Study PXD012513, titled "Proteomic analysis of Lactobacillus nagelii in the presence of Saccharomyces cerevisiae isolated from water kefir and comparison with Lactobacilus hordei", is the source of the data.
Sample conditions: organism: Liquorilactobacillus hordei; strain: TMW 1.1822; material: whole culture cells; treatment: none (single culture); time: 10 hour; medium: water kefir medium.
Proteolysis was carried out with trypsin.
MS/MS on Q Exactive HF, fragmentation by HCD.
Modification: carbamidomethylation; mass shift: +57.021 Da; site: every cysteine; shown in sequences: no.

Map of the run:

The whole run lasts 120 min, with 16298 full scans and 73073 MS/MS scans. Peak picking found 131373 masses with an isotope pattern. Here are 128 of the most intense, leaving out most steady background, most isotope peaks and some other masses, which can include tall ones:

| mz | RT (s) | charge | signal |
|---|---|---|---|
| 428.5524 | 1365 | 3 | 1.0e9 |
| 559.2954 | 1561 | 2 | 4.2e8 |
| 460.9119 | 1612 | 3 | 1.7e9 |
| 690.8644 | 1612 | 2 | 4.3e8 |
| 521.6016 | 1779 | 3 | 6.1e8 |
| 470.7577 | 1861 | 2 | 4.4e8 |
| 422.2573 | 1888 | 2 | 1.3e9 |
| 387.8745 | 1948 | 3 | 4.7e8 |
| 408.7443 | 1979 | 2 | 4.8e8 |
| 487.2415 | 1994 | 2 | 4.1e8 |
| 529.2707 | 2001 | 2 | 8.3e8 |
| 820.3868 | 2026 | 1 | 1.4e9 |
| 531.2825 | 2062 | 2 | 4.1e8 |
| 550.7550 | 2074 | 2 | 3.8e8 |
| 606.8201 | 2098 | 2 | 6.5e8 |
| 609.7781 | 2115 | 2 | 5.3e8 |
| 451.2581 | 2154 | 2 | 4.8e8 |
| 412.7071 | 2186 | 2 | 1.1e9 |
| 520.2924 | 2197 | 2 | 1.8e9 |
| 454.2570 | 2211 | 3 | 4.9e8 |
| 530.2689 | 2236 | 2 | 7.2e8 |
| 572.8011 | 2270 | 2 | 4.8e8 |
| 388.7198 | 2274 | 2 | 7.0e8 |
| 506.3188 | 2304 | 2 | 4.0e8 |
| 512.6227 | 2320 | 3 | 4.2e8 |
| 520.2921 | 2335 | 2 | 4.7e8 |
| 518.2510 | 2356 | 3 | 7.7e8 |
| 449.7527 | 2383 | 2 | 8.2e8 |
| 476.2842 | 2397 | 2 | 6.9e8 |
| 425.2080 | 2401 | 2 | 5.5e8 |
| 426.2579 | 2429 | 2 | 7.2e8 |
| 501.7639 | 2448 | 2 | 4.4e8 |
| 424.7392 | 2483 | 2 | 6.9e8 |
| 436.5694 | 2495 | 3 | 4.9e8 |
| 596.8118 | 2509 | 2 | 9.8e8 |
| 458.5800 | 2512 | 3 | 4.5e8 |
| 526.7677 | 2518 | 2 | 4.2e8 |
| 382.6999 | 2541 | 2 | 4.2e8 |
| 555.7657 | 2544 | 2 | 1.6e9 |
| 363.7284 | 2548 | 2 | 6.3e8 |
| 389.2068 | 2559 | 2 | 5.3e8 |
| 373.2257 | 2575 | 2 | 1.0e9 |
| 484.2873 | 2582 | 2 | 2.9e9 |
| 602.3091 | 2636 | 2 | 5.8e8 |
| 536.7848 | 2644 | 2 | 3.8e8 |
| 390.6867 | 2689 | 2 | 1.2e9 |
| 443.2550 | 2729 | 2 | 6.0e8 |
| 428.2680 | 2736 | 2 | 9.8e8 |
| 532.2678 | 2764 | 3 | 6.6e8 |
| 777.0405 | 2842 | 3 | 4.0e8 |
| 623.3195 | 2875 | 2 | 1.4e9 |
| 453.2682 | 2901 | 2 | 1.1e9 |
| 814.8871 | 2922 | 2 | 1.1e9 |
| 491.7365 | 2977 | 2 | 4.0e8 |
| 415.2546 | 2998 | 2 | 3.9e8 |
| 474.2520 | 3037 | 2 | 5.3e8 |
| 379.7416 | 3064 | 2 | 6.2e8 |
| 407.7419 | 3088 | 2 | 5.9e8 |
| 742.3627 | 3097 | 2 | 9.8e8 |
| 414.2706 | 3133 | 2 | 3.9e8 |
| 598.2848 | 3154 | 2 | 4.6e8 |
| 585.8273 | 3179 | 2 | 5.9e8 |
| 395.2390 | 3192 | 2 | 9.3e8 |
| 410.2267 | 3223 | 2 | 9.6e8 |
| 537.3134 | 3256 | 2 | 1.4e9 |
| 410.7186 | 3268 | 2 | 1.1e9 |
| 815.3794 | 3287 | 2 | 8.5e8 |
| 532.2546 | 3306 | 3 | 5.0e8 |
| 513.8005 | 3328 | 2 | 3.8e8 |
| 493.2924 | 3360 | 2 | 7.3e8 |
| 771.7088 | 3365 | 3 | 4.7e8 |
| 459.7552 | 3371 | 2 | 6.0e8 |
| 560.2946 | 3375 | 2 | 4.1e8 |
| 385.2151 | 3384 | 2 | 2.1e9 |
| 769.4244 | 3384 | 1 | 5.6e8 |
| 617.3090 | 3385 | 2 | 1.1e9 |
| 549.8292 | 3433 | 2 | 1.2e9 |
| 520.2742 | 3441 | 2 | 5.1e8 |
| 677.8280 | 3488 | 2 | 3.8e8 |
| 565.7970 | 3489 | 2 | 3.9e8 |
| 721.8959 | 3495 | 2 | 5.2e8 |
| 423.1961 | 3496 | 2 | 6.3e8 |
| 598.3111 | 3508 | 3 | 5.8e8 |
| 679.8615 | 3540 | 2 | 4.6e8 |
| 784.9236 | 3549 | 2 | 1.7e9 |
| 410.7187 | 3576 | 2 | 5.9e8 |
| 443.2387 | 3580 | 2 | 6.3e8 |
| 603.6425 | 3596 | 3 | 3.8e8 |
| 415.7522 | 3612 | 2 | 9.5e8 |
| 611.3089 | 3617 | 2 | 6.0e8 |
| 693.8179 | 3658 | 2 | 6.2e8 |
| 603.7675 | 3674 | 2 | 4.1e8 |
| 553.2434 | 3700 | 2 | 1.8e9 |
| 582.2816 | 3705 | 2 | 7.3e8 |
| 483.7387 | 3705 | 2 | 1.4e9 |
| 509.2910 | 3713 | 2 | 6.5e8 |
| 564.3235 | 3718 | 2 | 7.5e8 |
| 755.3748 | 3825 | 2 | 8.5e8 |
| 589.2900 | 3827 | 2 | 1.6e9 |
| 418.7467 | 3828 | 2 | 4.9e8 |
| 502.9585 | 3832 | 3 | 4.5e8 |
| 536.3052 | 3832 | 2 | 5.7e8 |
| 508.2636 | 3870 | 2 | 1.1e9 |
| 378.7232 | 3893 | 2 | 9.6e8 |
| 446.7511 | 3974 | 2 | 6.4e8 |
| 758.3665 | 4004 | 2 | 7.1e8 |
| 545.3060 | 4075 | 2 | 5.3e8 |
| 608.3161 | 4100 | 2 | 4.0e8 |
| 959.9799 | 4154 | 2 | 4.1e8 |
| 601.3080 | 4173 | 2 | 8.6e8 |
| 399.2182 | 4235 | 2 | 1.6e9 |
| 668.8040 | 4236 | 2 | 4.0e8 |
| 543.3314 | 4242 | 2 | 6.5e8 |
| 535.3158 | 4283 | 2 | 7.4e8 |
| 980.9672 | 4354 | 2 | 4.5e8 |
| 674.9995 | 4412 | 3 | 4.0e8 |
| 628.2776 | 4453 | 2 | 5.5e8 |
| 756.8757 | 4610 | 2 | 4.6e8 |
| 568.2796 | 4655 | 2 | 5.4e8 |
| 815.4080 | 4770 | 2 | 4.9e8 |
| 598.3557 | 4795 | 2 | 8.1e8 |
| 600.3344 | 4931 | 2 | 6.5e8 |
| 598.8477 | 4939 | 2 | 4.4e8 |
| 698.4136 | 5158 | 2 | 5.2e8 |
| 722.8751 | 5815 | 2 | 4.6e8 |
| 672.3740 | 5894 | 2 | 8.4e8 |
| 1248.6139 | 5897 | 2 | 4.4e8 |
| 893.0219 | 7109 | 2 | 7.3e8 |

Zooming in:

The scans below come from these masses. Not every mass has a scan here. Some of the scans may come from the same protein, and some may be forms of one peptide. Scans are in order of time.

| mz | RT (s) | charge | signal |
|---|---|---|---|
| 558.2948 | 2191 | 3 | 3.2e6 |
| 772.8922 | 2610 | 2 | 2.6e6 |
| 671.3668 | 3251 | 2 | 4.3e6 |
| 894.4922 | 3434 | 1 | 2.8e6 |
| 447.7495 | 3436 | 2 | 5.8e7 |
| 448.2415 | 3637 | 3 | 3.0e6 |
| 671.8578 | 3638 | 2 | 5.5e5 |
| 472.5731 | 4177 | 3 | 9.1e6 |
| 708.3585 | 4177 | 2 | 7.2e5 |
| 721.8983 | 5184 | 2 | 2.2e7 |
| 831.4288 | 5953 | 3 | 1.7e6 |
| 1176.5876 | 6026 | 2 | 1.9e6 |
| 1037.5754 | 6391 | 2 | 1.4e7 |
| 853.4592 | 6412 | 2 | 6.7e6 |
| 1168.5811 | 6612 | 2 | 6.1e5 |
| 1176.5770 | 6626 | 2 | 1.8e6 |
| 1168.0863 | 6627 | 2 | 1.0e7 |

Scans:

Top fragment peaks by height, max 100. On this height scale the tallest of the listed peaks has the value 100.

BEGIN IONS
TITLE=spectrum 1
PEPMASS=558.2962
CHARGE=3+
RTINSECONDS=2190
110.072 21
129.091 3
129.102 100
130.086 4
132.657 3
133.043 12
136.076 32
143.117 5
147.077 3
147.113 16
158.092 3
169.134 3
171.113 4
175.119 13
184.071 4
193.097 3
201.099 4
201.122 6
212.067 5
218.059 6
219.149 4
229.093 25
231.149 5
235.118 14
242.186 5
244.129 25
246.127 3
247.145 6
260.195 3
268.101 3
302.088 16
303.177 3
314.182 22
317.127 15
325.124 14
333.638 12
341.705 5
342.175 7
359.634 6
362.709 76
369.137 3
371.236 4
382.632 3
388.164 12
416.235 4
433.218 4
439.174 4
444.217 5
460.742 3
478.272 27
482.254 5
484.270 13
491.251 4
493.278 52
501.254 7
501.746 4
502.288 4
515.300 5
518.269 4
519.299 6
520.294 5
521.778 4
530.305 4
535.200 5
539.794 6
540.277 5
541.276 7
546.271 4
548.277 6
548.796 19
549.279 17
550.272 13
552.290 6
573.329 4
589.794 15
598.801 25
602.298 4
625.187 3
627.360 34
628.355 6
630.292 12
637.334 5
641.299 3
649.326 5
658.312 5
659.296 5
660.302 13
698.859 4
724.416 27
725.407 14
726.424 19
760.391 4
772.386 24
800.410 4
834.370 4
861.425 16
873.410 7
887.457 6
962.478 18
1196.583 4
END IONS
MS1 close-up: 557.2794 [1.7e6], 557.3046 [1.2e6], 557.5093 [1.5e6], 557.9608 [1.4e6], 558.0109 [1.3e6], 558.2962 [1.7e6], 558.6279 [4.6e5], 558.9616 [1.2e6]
Peak labels: 147.113 -> y1 | 260.195 -> y2 | 760.391 -> y6 | 861.425 -> y7 | 962.478 -> y8 | 550.272 -> y9^2+ | 1196.583 -> y10 | 598.801 -> y10^2+ | 649.326 -> y11^2+ | 433.218 -> y11^3+ | 698.859 -> y12^2+ | 772.386 -> y13^2+ | 573.329 -> b5 | 129.102 -> y1-18 | 130.086 -> y1-17 | 242.186 -> y2-18 | 541.276 -> y9-18^2+ | 589.794 -> y10-18^2+ | 641.299 -> b11-17^2+ | 552.290 -> parent-17^3+ | 110.072 -> imm(H)
Best candidate: KFVTPHTTEEQNLK with an M+1 precursor
Probability: 99%
Next best: none

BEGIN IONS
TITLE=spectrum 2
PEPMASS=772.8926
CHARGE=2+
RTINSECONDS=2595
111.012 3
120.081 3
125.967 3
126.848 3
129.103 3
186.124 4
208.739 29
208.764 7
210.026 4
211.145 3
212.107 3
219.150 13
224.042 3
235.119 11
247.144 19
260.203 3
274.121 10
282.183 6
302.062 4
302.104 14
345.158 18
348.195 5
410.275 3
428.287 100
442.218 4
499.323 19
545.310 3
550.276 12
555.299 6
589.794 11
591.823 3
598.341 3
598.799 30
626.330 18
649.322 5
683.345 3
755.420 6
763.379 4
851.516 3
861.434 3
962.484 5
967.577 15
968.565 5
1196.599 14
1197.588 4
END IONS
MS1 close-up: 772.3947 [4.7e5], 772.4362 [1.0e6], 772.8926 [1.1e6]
Peak labels: 861.434 -> y7 | 962.484 -> y8 | 550.276 -> y9^2+ | 1196.599 -> y10 | 598.799 -> y10^2+ | 649.322 -> y11^2+ | 247.144 -> b2 | 348.195 -> b3 | 683.345 -> b6 | 129.103 -> y1-18 | 589.794 -> y10-18^2+ | 219.150 -> a2 | 763.379 -> parent-18^2+ | 120.081 -> imm(F)
Best candidate: FVTPHTTEEQNLK with an M+1 precursor
Probability: 90%
Next best: none

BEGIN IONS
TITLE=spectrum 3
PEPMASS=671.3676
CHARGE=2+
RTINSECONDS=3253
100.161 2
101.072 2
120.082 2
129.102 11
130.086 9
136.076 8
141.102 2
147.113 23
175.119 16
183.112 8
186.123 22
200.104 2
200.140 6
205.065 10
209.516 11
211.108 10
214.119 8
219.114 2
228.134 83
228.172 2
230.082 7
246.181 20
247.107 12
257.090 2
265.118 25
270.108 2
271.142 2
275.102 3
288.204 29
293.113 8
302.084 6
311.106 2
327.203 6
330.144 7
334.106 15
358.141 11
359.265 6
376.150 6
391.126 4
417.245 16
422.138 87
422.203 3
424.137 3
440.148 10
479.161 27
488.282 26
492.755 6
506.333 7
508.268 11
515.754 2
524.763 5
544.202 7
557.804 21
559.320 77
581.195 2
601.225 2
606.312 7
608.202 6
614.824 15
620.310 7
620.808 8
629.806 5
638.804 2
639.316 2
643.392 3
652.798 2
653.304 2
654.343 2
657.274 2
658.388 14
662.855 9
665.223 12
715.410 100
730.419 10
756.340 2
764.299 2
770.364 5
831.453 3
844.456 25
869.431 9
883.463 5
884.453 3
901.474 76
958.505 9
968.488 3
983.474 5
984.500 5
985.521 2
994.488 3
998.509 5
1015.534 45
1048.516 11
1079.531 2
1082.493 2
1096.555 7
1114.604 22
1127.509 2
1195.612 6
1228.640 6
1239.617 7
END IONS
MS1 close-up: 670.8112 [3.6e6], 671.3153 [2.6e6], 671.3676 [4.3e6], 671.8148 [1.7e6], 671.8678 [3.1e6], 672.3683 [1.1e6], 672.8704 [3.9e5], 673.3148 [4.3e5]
Peak labels: 147.113 -> y1 | 246.181 -> y2 | 359.265 -> y3 | 506.333 -> y4 | 643.392 -> y5 | 730.419 -> y6 | 958.505 -> y8 | 1015.534 -> y9 | 508.268 -> y9^2+ | 1114.604 -> y10 | 557.804 -> y10^2+ | 1228.640 -> y11 | 614.824 -> y11^2+ | 228.134 -> b2 | 327.203 -> b3 | 983.474 -> b9 | 1096.555 -> b10 | 1195.612 -> b11 | 129.102 -> y1-18 | 130.086 -> y1-17 | 228.172 -> y2-18 | 998.509 -> y9-17 | 606.312 -> y11-17^2+ | 211.108 -> b2-17 | 1079.531 -> b10-17 | 200.140 -> a2 | 662.855 -> parent-17^2+ | 271.142 -> internal-NVG | 120.082 -> imm(F)
Best candidate: INVGNNSHFIVK
Probability: 80%
Next best: LNVGNNSHFIVK, probability 20%
Probably co-isolated: EYM(ox)GEGVAAEIR [z=2] - 175.119 -> y1 | 288.204 -> y2 | 293.113 -> b2 | 417.245 -> y3 | 440.148 -> b3 | 488.282 -> y4 | 559.320 -> y5 | 658.388 -> y6 | 715.410 -> y7 | 844.456 -> y8 | 901.474 -> y9 | 1048.516 -> y10

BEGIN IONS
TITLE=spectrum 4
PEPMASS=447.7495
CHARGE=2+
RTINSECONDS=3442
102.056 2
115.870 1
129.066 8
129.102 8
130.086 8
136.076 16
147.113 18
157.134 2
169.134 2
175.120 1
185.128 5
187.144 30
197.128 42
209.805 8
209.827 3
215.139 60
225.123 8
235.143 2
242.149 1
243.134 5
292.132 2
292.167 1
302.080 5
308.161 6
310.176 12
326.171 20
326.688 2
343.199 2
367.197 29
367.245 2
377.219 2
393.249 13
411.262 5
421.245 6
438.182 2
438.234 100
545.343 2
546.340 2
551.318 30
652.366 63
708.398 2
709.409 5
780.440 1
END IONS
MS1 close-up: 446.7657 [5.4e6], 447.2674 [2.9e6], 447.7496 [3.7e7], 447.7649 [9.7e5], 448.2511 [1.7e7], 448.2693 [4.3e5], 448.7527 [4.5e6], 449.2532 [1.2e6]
Peak labels: 147.113 -> y1 | 310.176 -> y2 | 367.197 -> y3 | 438.234 -> y4 | 551.318 -> y5 | 652.366 -> y6 | 326.688 -> y6^2+ | 243.134 -> b2 | 129.102 -> y1-18 | 130.086 -> y1-17 | 292.167 -> y2-18 | 225.123 -> b2-18 | 326.171 -> b3-18 | 102.056 -> a1 | 215.139 -> a2 | 129.066 -> internal-AG | 157.134 -> internal-IA-28 | 185.128 -> internal-IA | 242.149 -> internal-IAG | 292.132 -> internal-AGY | 343.199 -> internal-TIAG | 136.076 -> imm(Y)
Best candidate: EITIAGYK
Probability: 99%
Next best: none

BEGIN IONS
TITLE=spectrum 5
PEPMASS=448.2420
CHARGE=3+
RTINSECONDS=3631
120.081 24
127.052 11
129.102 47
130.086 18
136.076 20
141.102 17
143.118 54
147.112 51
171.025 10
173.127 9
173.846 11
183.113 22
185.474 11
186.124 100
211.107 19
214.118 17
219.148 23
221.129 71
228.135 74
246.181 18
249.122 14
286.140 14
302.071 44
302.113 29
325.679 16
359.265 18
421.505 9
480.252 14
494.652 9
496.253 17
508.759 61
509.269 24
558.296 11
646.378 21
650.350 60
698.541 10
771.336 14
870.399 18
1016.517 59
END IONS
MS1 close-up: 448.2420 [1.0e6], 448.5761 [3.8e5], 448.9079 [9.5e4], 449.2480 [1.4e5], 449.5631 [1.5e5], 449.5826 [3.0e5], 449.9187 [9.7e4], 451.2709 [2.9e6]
Peak labels: 147.112 -> y1 | 246.181 -> y2 | 359.265 -> y3 | 480.252 -> y8^2+ | 1016.517 -> y9 | 508.759 -> y9^2+ | 558.296 -> y10^2+ | 228.135 -> b2 | 129.102 -> y1-18 | 130.086 -> y1-17 | 211.107 -> b2-17 | 120.081 -> imm(F)
Best candidate: INVGN(deam)NSHFIVK
Probability: 98%
Next best: none

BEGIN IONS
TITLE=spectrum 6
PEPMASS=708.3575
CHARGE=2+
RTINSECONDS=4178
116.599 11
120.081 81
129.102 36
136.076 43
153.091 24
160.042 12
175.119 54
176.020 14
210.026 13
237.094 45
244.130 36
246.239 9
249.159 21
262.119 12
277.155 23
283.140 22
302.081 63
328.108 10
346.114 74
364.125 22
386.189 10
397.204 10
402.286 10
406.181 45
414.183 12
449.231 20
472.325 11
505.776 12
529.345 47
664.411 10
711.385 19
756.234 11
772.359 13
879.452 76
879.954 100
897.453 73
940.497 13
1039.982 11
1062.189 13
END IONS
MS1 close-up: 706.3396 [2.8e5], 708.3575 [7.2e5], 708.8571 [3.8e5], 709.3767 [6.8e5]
Peak labels: 175.119 -> y1 | 402.286 -> y3 | 711.385 -> y6 | 897.453 -> y8 | 449.231 -> y8^2+ | 505.776 -> y9^2+ | 406.181 -> b3 | 879.452 -> y8-18 | 120.081 -> imm(F)
Best candidate: (pyro)-QFFIGEGHDVKR
Probability: 90%
Next best: none

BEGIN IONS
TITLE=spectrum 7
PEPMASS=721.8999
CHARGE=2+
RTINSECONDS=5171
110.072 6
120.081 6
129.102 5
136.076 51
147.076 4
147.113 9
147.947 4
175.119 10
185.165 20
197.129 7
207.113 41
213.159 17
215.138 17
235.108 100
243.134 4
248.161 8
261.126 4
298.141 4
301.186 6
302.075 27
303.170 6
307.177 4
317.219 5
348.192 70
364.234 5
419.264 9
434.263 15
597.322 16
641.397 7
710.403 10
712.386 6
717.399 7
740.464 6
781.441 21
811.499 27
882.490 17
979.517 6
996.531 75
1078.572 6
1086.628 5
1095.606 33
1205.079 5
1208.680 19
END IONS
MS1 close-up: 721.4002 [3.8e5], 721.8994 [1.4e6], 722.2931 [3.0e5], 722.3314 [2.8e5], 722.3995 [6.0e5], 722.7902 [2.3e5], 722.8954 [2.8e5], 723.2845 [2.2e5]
Peak labels: 147.113 -> y1 | 248.161 -> y2 | 434.263 -> y4 | 597.322 -> y5 | 710.403 -> y6 | 781.441 -> y7 | 882.490 -> y8 | 996.531 -> y9 | 1095.606 -> y10 | 1208.680 -> y11 | 235.108 -> b2 | 348.192 -> b3 | 129.102 -> y1-18 | 979.517 -> y9-17 | 1078.572 -> b10-18 | 207.113 -> a2 | 185.165 -> internal-LV-28 | 213.159 -> internal-LV | 136.076 -> imm(Y)
Best candidate: YALVNTALYSVTK
Probability: 99%
Next best: none

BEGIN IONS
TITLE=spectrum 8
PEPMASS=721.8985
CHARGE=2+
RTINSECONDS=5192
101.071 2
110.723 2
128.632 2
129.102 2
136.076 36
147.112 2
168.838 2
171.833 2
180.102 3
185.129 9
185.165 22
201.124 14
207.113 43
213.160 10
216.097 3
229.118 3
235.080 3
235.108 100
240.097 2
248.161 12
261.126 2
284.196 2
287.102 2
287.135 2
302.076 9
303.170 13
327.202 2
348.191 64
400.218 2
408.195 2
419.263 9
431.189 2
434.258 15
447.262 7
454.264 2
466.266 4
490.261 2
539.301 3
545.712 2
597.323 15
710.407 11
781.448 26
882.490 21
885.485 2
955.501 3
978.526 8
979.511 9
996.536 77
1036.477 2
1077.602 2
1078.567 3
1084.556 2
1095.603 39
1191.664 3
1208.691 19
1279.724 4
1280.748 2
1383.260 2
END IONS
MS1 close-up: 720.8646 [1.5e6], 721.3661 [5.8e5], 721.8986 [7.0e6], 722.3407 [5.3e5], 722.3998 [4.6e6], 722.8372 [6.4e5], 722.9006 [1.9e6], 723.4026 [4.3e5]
The same precursor as scan 7 and at about the same time. Recurring here: that scan's y4, y5, y6, y7, y8, y9, y10 and y11.
Peak labels: 147.112 -> y1 | 248.161 -> y2 | 434.258 -> y4 | 597.323 -> y5 | 710.407 -> y6 | 781.448 -> y7 | 882.490 -> y8 | 996.536 -> y9 | 1095.603 -> y10 | 1208.691 -> y11 | 1279.724 -> y12 | 235.108 -> b2 | 348.191 -> b3 | 447.262 -> b4 | 129.102 -> y1-18 | 978.526 -> y9-18 | 979.511 -> y9-17 | 490.261 -> y9-17^2+ | 1077.602 -> y10-18 | 539.301 -> y10-18^2+ | 1191.664 -> y11-17 | 207.113 -> a2 | 419.263 -> a4 | 185.129 -> internal-AL | 185.165 -> internal-LV-28 | 201.124 -> internal-VT | 213.160 -> internal-LV | 216.097 -> internal-NT | 284.196 -> internal-ALV | 287.135 -> internal-NTA | 327.202 -> internal-LVN | 400.218 -> internal-NTAL | 136.076 -> imm(Y)
Best candidate: YALVNTALYSVTK
Probability: 99%
Next best: none

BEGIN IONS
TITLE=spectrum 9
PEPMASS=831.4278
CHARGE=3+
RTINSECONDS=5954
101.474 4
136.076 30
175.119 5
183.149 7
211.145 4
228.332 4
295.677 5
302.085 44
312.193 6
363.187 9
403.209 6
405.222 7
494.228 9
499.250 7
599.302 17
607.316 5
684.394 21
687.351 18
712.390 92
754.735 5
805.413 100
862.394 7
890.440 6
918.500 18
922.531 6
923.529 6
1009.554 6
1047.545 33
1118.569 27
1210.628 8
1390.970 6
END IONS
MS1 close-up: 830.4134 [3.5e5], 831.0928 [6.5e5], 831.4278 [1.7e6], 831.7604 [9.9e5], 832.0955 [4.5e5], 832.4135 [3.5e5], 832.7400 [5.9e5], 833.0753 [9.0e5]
Peak labels: 363.187 -> y3 | 494.228 -> y4 | 607.316 -> y5 | 805.413 -> y7 | 403.209 -> y7^2+ | 918.500 -> y8 | 1047.545 -> y9 | 1118.569 -> y10 | 890.440 -> y16^2+ | 599.302 -> b4 | 712.390 -> b5 | 405.222 -> b6^2+ | 922.531 -> b7 | 1009.554 -> b8 | 1210.628 -> b10 | 687.351 -> b11^2+ | 684.394 -> a5 | 183.149 -> internal-IP-28 | 211.145 -> internal-IP | 312.193 -> internal-IPT | 499.250 -> internal-PLSSN | 136.076 -> imm(Y) | 923.529 -> b7 M+1
Best candidate: RQWQIPLSSNYAEIPTIMSEK with an M+1 precursor
Probability: 99%
Next best: none

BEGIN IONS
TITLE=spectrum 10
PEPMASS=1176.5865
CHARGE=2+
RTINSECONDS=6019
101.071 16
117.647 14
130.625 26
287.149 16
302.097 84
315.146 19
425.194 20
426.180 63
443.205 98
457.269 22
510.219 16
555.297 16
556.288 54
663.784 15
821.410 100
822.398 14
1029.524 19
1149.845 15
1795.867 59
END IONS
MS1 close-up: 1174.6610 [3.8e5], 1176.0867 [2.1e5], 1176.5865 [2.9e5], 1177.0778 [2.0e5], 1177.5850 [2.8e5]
Peak labels: 510.219 -> y4 | 821.410 -> y7 | 1795.867 -> y16 | 315.146 -> b2 | 443.205 -> b3 | 556.288 -> b4 | 425.194 -> b3-18 | 426.180 -> b3-17 | 101.071 -> a1 | 287.149 -> a2
Best candidate: QWQIPLSSNYAEIPTIM(ox)SEK with an M+1 precursor
Probability: 90%
Next best: none

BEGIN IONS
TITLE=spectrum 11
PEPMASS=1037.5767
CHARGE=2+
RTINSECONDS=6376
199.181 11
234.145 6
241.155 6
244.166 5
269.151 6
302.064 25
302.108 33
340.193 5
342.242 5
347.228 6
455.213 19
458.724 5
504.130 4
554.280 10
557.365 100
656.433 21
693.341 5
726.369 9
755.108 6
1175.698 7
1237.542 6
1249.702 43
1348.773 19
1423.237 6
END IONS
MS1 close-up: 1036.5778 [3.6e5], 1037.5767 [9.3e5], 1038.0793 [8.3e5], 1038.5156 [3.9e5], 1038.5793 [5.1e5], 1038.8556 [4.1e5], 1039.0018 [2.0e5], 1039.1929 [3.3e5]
Peak labels: 234.145 -> y2 | 347.228 -> y3 | 557.365 -> y5 | 656.433 -> y6 | 1249.702 -> y11 | 1348.773 -> y12 | 726.369 -> b7 | 199.181 -> a2
Best candidate: LLAEGNQVSYETIVPLLSK
Probability: 90%
Next best: none

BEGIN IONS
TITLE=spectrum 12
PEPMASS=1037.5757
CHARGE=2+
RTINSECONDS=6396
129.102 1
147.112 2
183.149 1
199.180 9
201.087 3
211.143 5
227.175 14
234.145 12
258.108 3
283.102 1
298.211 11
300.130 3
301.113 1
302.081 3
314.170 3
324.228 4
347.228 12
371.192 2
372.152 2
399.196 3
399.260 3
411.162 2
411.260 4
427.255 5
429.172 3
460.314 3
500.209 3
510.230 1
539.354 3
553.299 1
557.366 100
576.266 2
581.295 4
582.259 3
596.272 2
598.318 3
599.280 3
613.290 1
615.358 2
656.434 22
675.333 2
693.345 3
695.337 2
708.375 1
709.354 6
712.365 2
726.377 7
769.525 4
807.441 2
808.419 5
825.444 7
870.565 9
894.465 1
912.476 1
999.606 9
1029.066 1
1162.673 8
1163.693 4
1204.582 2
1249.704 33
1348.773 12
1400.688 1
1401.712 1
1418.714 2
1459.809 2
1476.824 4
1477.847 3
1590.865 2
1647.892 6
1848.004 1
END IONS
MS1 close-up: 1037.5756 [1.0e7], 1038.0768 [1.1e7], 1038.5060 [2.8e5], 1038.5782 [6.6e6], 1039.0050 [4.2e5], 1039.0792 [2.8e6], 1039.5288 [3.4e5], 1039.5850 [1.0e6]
Same precursor as scan 11 and at about the same time. Recurring here: that scan's b7, y2, y3, y5, y6, y11 and y12.
Peak labels: 147.112 -> y1 | 234.145 -> y2 | 347.228 -> y3 | 460.314 -> y4 | 557.366 -> y5 | 656.434 -> y6 | 769.525 -> y7 | 870.565 -> y8 | 999.606 -> y9 | 1162.673 -> y10 | 1249.704 -> y11 | 1348.773 -> y12 | 1476.824 -> y13 | 1590.865 -> y14 | 1647.892 -> y15 | 227.175 -> b2 | 298.211 -> b3 | 427.255 -> b4 | 598.318 -> b6 | 726.377 -> b7 | 825.444 -> b8 | 912.476 -> b9 | 1204.582 -> b11 | 1418.714 -> b13 | 129.102 -> y1-18 | 539.354 -> y5-18 | 1459.809 -> y13-17 | 581.295 -> b6-17 | 709.354 -> b7-17 | 807.441 -> b8-18 | 808.419 -> b8-17 | 894.465 -> b9-18 | 199.180 -> a2 | 399.260 -> a4 | 1029.066 -> parent-17^2+ | 183.149 -> internal-PL-28 | 201.087 -> internal-AE | 211.143 -> internal-PL | 258.108 -> internal-AEG | 283.102 -> internal-EGN-18 | 300.130 -> internal-GNQ | 301.113 -> internal-EGN | 314.170 -> internal-LAE | 324.228 -> internal-PLL | 371.192 -> internal-LAEG | 372.152 -> internal-AEGN | 399.196 -> internal-GNQV | 411.260 -> internal-TIVP | 429.172 -> internal-EGNQ
Best candidate: LLAEGNQVSYETIVPLLSK
Probability: 99%
Next best: none

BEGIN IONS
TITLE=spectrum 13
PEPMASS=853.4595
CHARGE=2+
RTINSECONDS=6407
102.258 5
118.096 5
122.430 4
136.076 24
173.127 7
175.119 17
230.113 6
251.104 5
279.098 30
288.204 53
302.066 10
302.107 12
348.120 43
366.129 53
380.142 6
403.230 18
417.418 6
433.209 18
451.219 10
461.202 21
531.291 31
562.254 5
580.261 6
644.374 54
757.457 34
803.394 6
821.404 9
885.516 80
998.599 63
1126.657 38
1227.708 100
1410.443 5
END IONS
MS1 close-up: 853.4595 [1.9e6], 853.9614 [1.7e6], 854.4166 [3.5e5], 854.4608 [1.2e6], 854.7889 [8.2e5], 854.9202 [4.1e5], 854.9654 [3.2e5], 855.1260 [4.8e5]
Peak labels: 175.119 -> y1 | 288.204 -> y2 | 403.230 -> y3 | 531.291 -> y4 | 644.374 -> y5 | 757.457 -> y6 | 885.516 -> y7 | 998.599 -> y8 | 1126.657 -> y9 | 1227.708 -> y10 | 279.098 -> b2 | 366.129 -> b3 | 580.261 -> b5 | 821.404 -> b7 | 348.120 -> b3-18 | 461.202 -> b4-18 | 562.254 -> b5-18 | 803.394 -> b7-18 | 251.104 -> a2 | 230.113 -> internal-TQ | 136.076 -> imm(Y)
Best candidate: YDSITQLQILQDLR
Probability: 99%
Next best: none

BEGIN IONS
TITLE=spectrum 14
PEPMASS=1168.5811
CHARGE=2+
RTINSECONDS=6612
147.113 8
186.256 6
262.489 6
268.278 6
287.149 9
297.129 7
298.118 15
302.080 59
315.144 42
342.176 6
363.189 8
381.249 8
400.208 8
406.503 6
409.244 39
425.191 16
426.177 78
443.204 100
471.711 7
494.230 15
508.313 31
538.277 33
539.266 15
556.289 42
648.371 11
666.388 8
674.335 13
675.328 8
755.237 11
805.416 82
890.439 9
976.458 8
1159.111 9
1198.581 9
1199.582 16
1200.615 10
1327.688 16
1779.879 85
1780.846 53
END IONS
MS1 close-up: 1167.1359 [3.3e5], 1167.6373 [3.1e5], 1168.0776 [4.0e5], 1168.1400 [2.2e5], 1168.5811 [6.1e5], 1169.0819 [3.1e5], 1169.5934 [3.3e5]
Peak labels: 147.113 -> y1 | 363.189 -> y3 | 494.230 -> y4 | 805.416 -> y7 | 1779.879 -> y16 | 890.439 -> y16^2+ | 315.144 -> b2 | 443.204 -> b3 | 556.289 -> b4 | 298.118 -> b2-17 | 425.191 -> b3-18 | 426.177 -> b3-17 | 538.277 -> b4-18 | 539.266 -> b4-17 | 1199.582 -> b10-18 | 287.149 -> a2
Best candidate: QWQIPLSSNYAEIPTIMSEK with an M+1 precursor
Probability: 90%
Next best: none

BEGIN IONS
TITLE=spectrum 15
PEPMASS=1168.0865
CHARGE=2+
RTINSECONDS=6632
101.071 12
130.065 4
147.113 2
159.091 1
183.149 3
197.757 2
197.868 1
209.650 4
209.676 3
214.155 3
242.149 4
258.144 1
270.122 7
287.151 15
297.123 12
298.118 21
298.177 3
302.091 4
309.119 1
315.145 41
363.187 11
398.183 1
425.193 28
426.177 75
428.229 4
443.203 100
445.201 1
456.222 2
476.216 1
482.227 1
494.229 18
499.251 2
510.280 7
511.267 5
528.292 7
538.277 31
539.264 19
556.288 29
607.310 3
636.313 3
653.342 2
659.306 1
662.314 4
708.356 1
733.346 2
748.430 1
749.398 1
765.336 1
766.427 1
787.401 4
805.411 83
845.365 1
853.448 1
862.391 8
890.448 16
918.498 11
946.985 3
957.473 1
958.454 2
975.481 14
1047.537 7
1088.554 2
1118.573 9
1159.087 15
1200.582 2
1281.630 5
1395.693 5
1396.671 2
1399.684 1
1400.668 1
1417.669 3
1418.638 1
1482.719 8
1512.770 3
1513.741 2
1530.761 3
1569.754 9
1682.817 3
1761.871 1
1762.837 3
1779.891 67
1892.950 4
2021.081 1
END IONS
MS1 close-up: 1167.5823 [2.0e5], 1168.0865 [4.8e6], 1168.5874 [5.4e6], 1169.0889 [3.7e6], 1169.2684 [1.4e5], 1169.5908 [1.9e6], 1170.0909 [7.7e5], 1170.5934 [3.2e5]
Peak labels: 147.113 -> y1 | 363.187 -> y3 | 494.229 -> y4 | 607.310 -> y5 | 708.356 -> y6 | 805.411 -> y7 | 918.498 -> y8 | 1047.537 -> y9 | 1118.573 -> y10 | 1281.630 -> y11 | 1395.693 -> y12 | 1482.719 -> y13 | 1569.754 -> y14 | 1682.817 -> y15 | 1779.891 -> y16 | 890.448 -> y16^2+ | 1892.950 -> y17 | 946.985 -> y17^2+ | 315.145 -> b2 | 443.203 -> b3 | 556.288 -> b4 | 653.342 -> b5 | 766.427 -> b6 | 853.448 -> b7 | 1417.669 -> b12 | 1530.761 -> b13 | 258.144 -> y2-18 | 476.216 -> y4-18 | 787.401 -> y7-18 | 733.346 -> y13-17^2+ | 1761.871 -> y16-18 | 1762.837 -> y16-17 | 298.118 -> b2-17 | 425.193 -> b3-18 | 426.177 -> b3-17 | 538.277 -> b4-18 | 539.264 -> b4-17 | 636.313 -> b5-17 | 749.398 -> b6-17 | 1200.582 -> b10-17 | 1399.684 -> b12-18 | 1400.668 -> b12-17 | 1512.770 -> b13-18 | 1513.741 -> b13-17 | 101.071 -> a1 | 287.151 -> a2 | 528.292 -> a4 | 1159.087 -> parent-18^2+ | 214.155 -> internal-QI-28 | 242.149 -> internal-QI | 298.177 -> internal-PLS | 428.229 -> internal-WQI | 499.251 -> internal-PLSSN | 659.306 -> internal-PTIMSE | 662.314 -> internal-PLSSNY | 159.091 -> imm(W)
Best candidate: QWQIPLSSNYAEIPTIMSEK
Probability: 99%
Next best: none

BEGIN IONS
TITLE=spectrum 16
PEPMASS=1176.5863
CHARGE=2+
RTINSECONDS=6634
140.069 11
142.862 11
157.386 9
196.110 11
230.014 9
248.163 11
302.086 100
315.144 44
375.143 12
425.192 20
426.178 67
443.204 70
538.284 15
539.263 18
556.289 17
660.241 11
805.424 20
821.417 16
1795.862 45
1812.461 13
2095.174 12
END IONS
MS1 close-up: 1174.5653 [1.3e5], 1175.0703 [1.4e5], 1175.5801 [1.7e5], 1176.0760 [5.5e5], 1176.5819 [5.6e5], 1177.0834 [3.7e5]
Peak labels: 821.417 -> y7 | 1795.862 -> y16 | 315.144 -> b2 | 443.204 -> b3 | 556.289 -> b4 | 425.192 -> b3-18 | 426.178 -> b3-17 | 538.284 -> b4-18 | 539.263 -> b4-17
Best candidate: QWQIPLSSNYAEIPTIM(ox)SEK with an M+1 precursor
Probability: 60%
Next best: anything else, probability 40%

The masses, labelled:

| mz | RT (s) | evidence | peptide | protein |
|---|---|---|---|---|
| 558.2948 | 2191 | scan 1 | KFVTPHTTEEQNLK with an M+1 precursor | Aminopeptidase (A0A3S6QR89) |
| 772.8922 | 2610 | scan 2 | FVTPHTTEEQNLK with an M+1 precursor | Aminopeptidase (A0A3S6QR89) |
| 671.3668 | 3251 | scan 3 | INVGNNSHFIVK (I or L uncertain) | Aminopeptidase (A0A3S6QR89) |
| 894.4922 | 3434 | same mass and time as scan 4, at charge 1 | EITIAGYK | Aminopeptidase (A0A3S6QR89) |
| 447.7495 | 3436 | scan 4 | EITIAGYK | Aminopeptidase (A0A3S6QR89) |
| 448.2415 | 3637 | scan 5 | INVGN(deam)NSHFIVK | Aminopeptidase (A0A3S6QR89) |
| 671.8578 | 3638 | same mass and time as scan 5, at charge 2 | INVGN(deam)NSHFIVK | Aminopeptidase (A0A3S6QR89) |
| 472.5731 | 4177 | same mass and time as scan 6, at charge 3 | (pyro)-QFFIGEGHDVKR | Aminopeptidase (A0A3S6QR89) |
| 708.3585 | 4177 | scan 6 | (pyro)-QFFIGEGHDVKR | Aminopeptidase (A0A3S6QR89) |
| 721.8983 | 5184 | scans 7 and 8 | YALVNTALYSVTK | Aminopeptidase (A0A3S6QR89) |
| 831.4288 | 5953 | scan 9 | RQWQIPLSSNYAEIPTIMSEK with an M+1 precursor | Aminopeptidase (A0A3S6QR89) |
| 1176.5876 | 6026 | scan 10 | QWQIPLSSNYAEIPTIM(ox)SEK with an M+1 precursor | Aminopeptidase (A0A3S6QR89) |
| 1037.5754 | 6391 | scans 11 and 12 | LLAEGNQVSYETIVPLLSK | Aminopeptidase (A0A3S6QR89) |
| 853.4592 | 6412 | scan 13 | YDSITQLQILQDLR | Aminopeptidase (A0A3S6QR89) |
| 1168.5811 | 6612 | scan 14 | QWQIPLSSNYAEIPTIMSEK with an M+1 precursor | Aminopeptidase (A0A3S6QR89) |
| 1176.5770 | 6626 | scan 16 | QWQIPLSSNYAEIPTIM(ox)SEK with an M+1 precursor (uncertain) | Aminopeptidase (A0A3S6QR89), if the peptide is right |
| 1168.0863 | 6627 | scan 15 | QWQIPLSSNYAEIPTIMSEK | Aminopeptidase (A0A3S6QR89) |

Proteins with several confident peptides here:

- Scans 1, 2, 3, 4, 5, 6, 7, 8, 9, 10, 11, 12, 13, 14 and 15: 10 peptides of Aminopeptidase (BSQ49_00620, A0A3S6QR89, Liquorilactobacillus hordei). These scans cover residues 459-498, 510-521, 537-569, 575-587 and 591-604 of its 843 residues. Scan 16 may belong here too.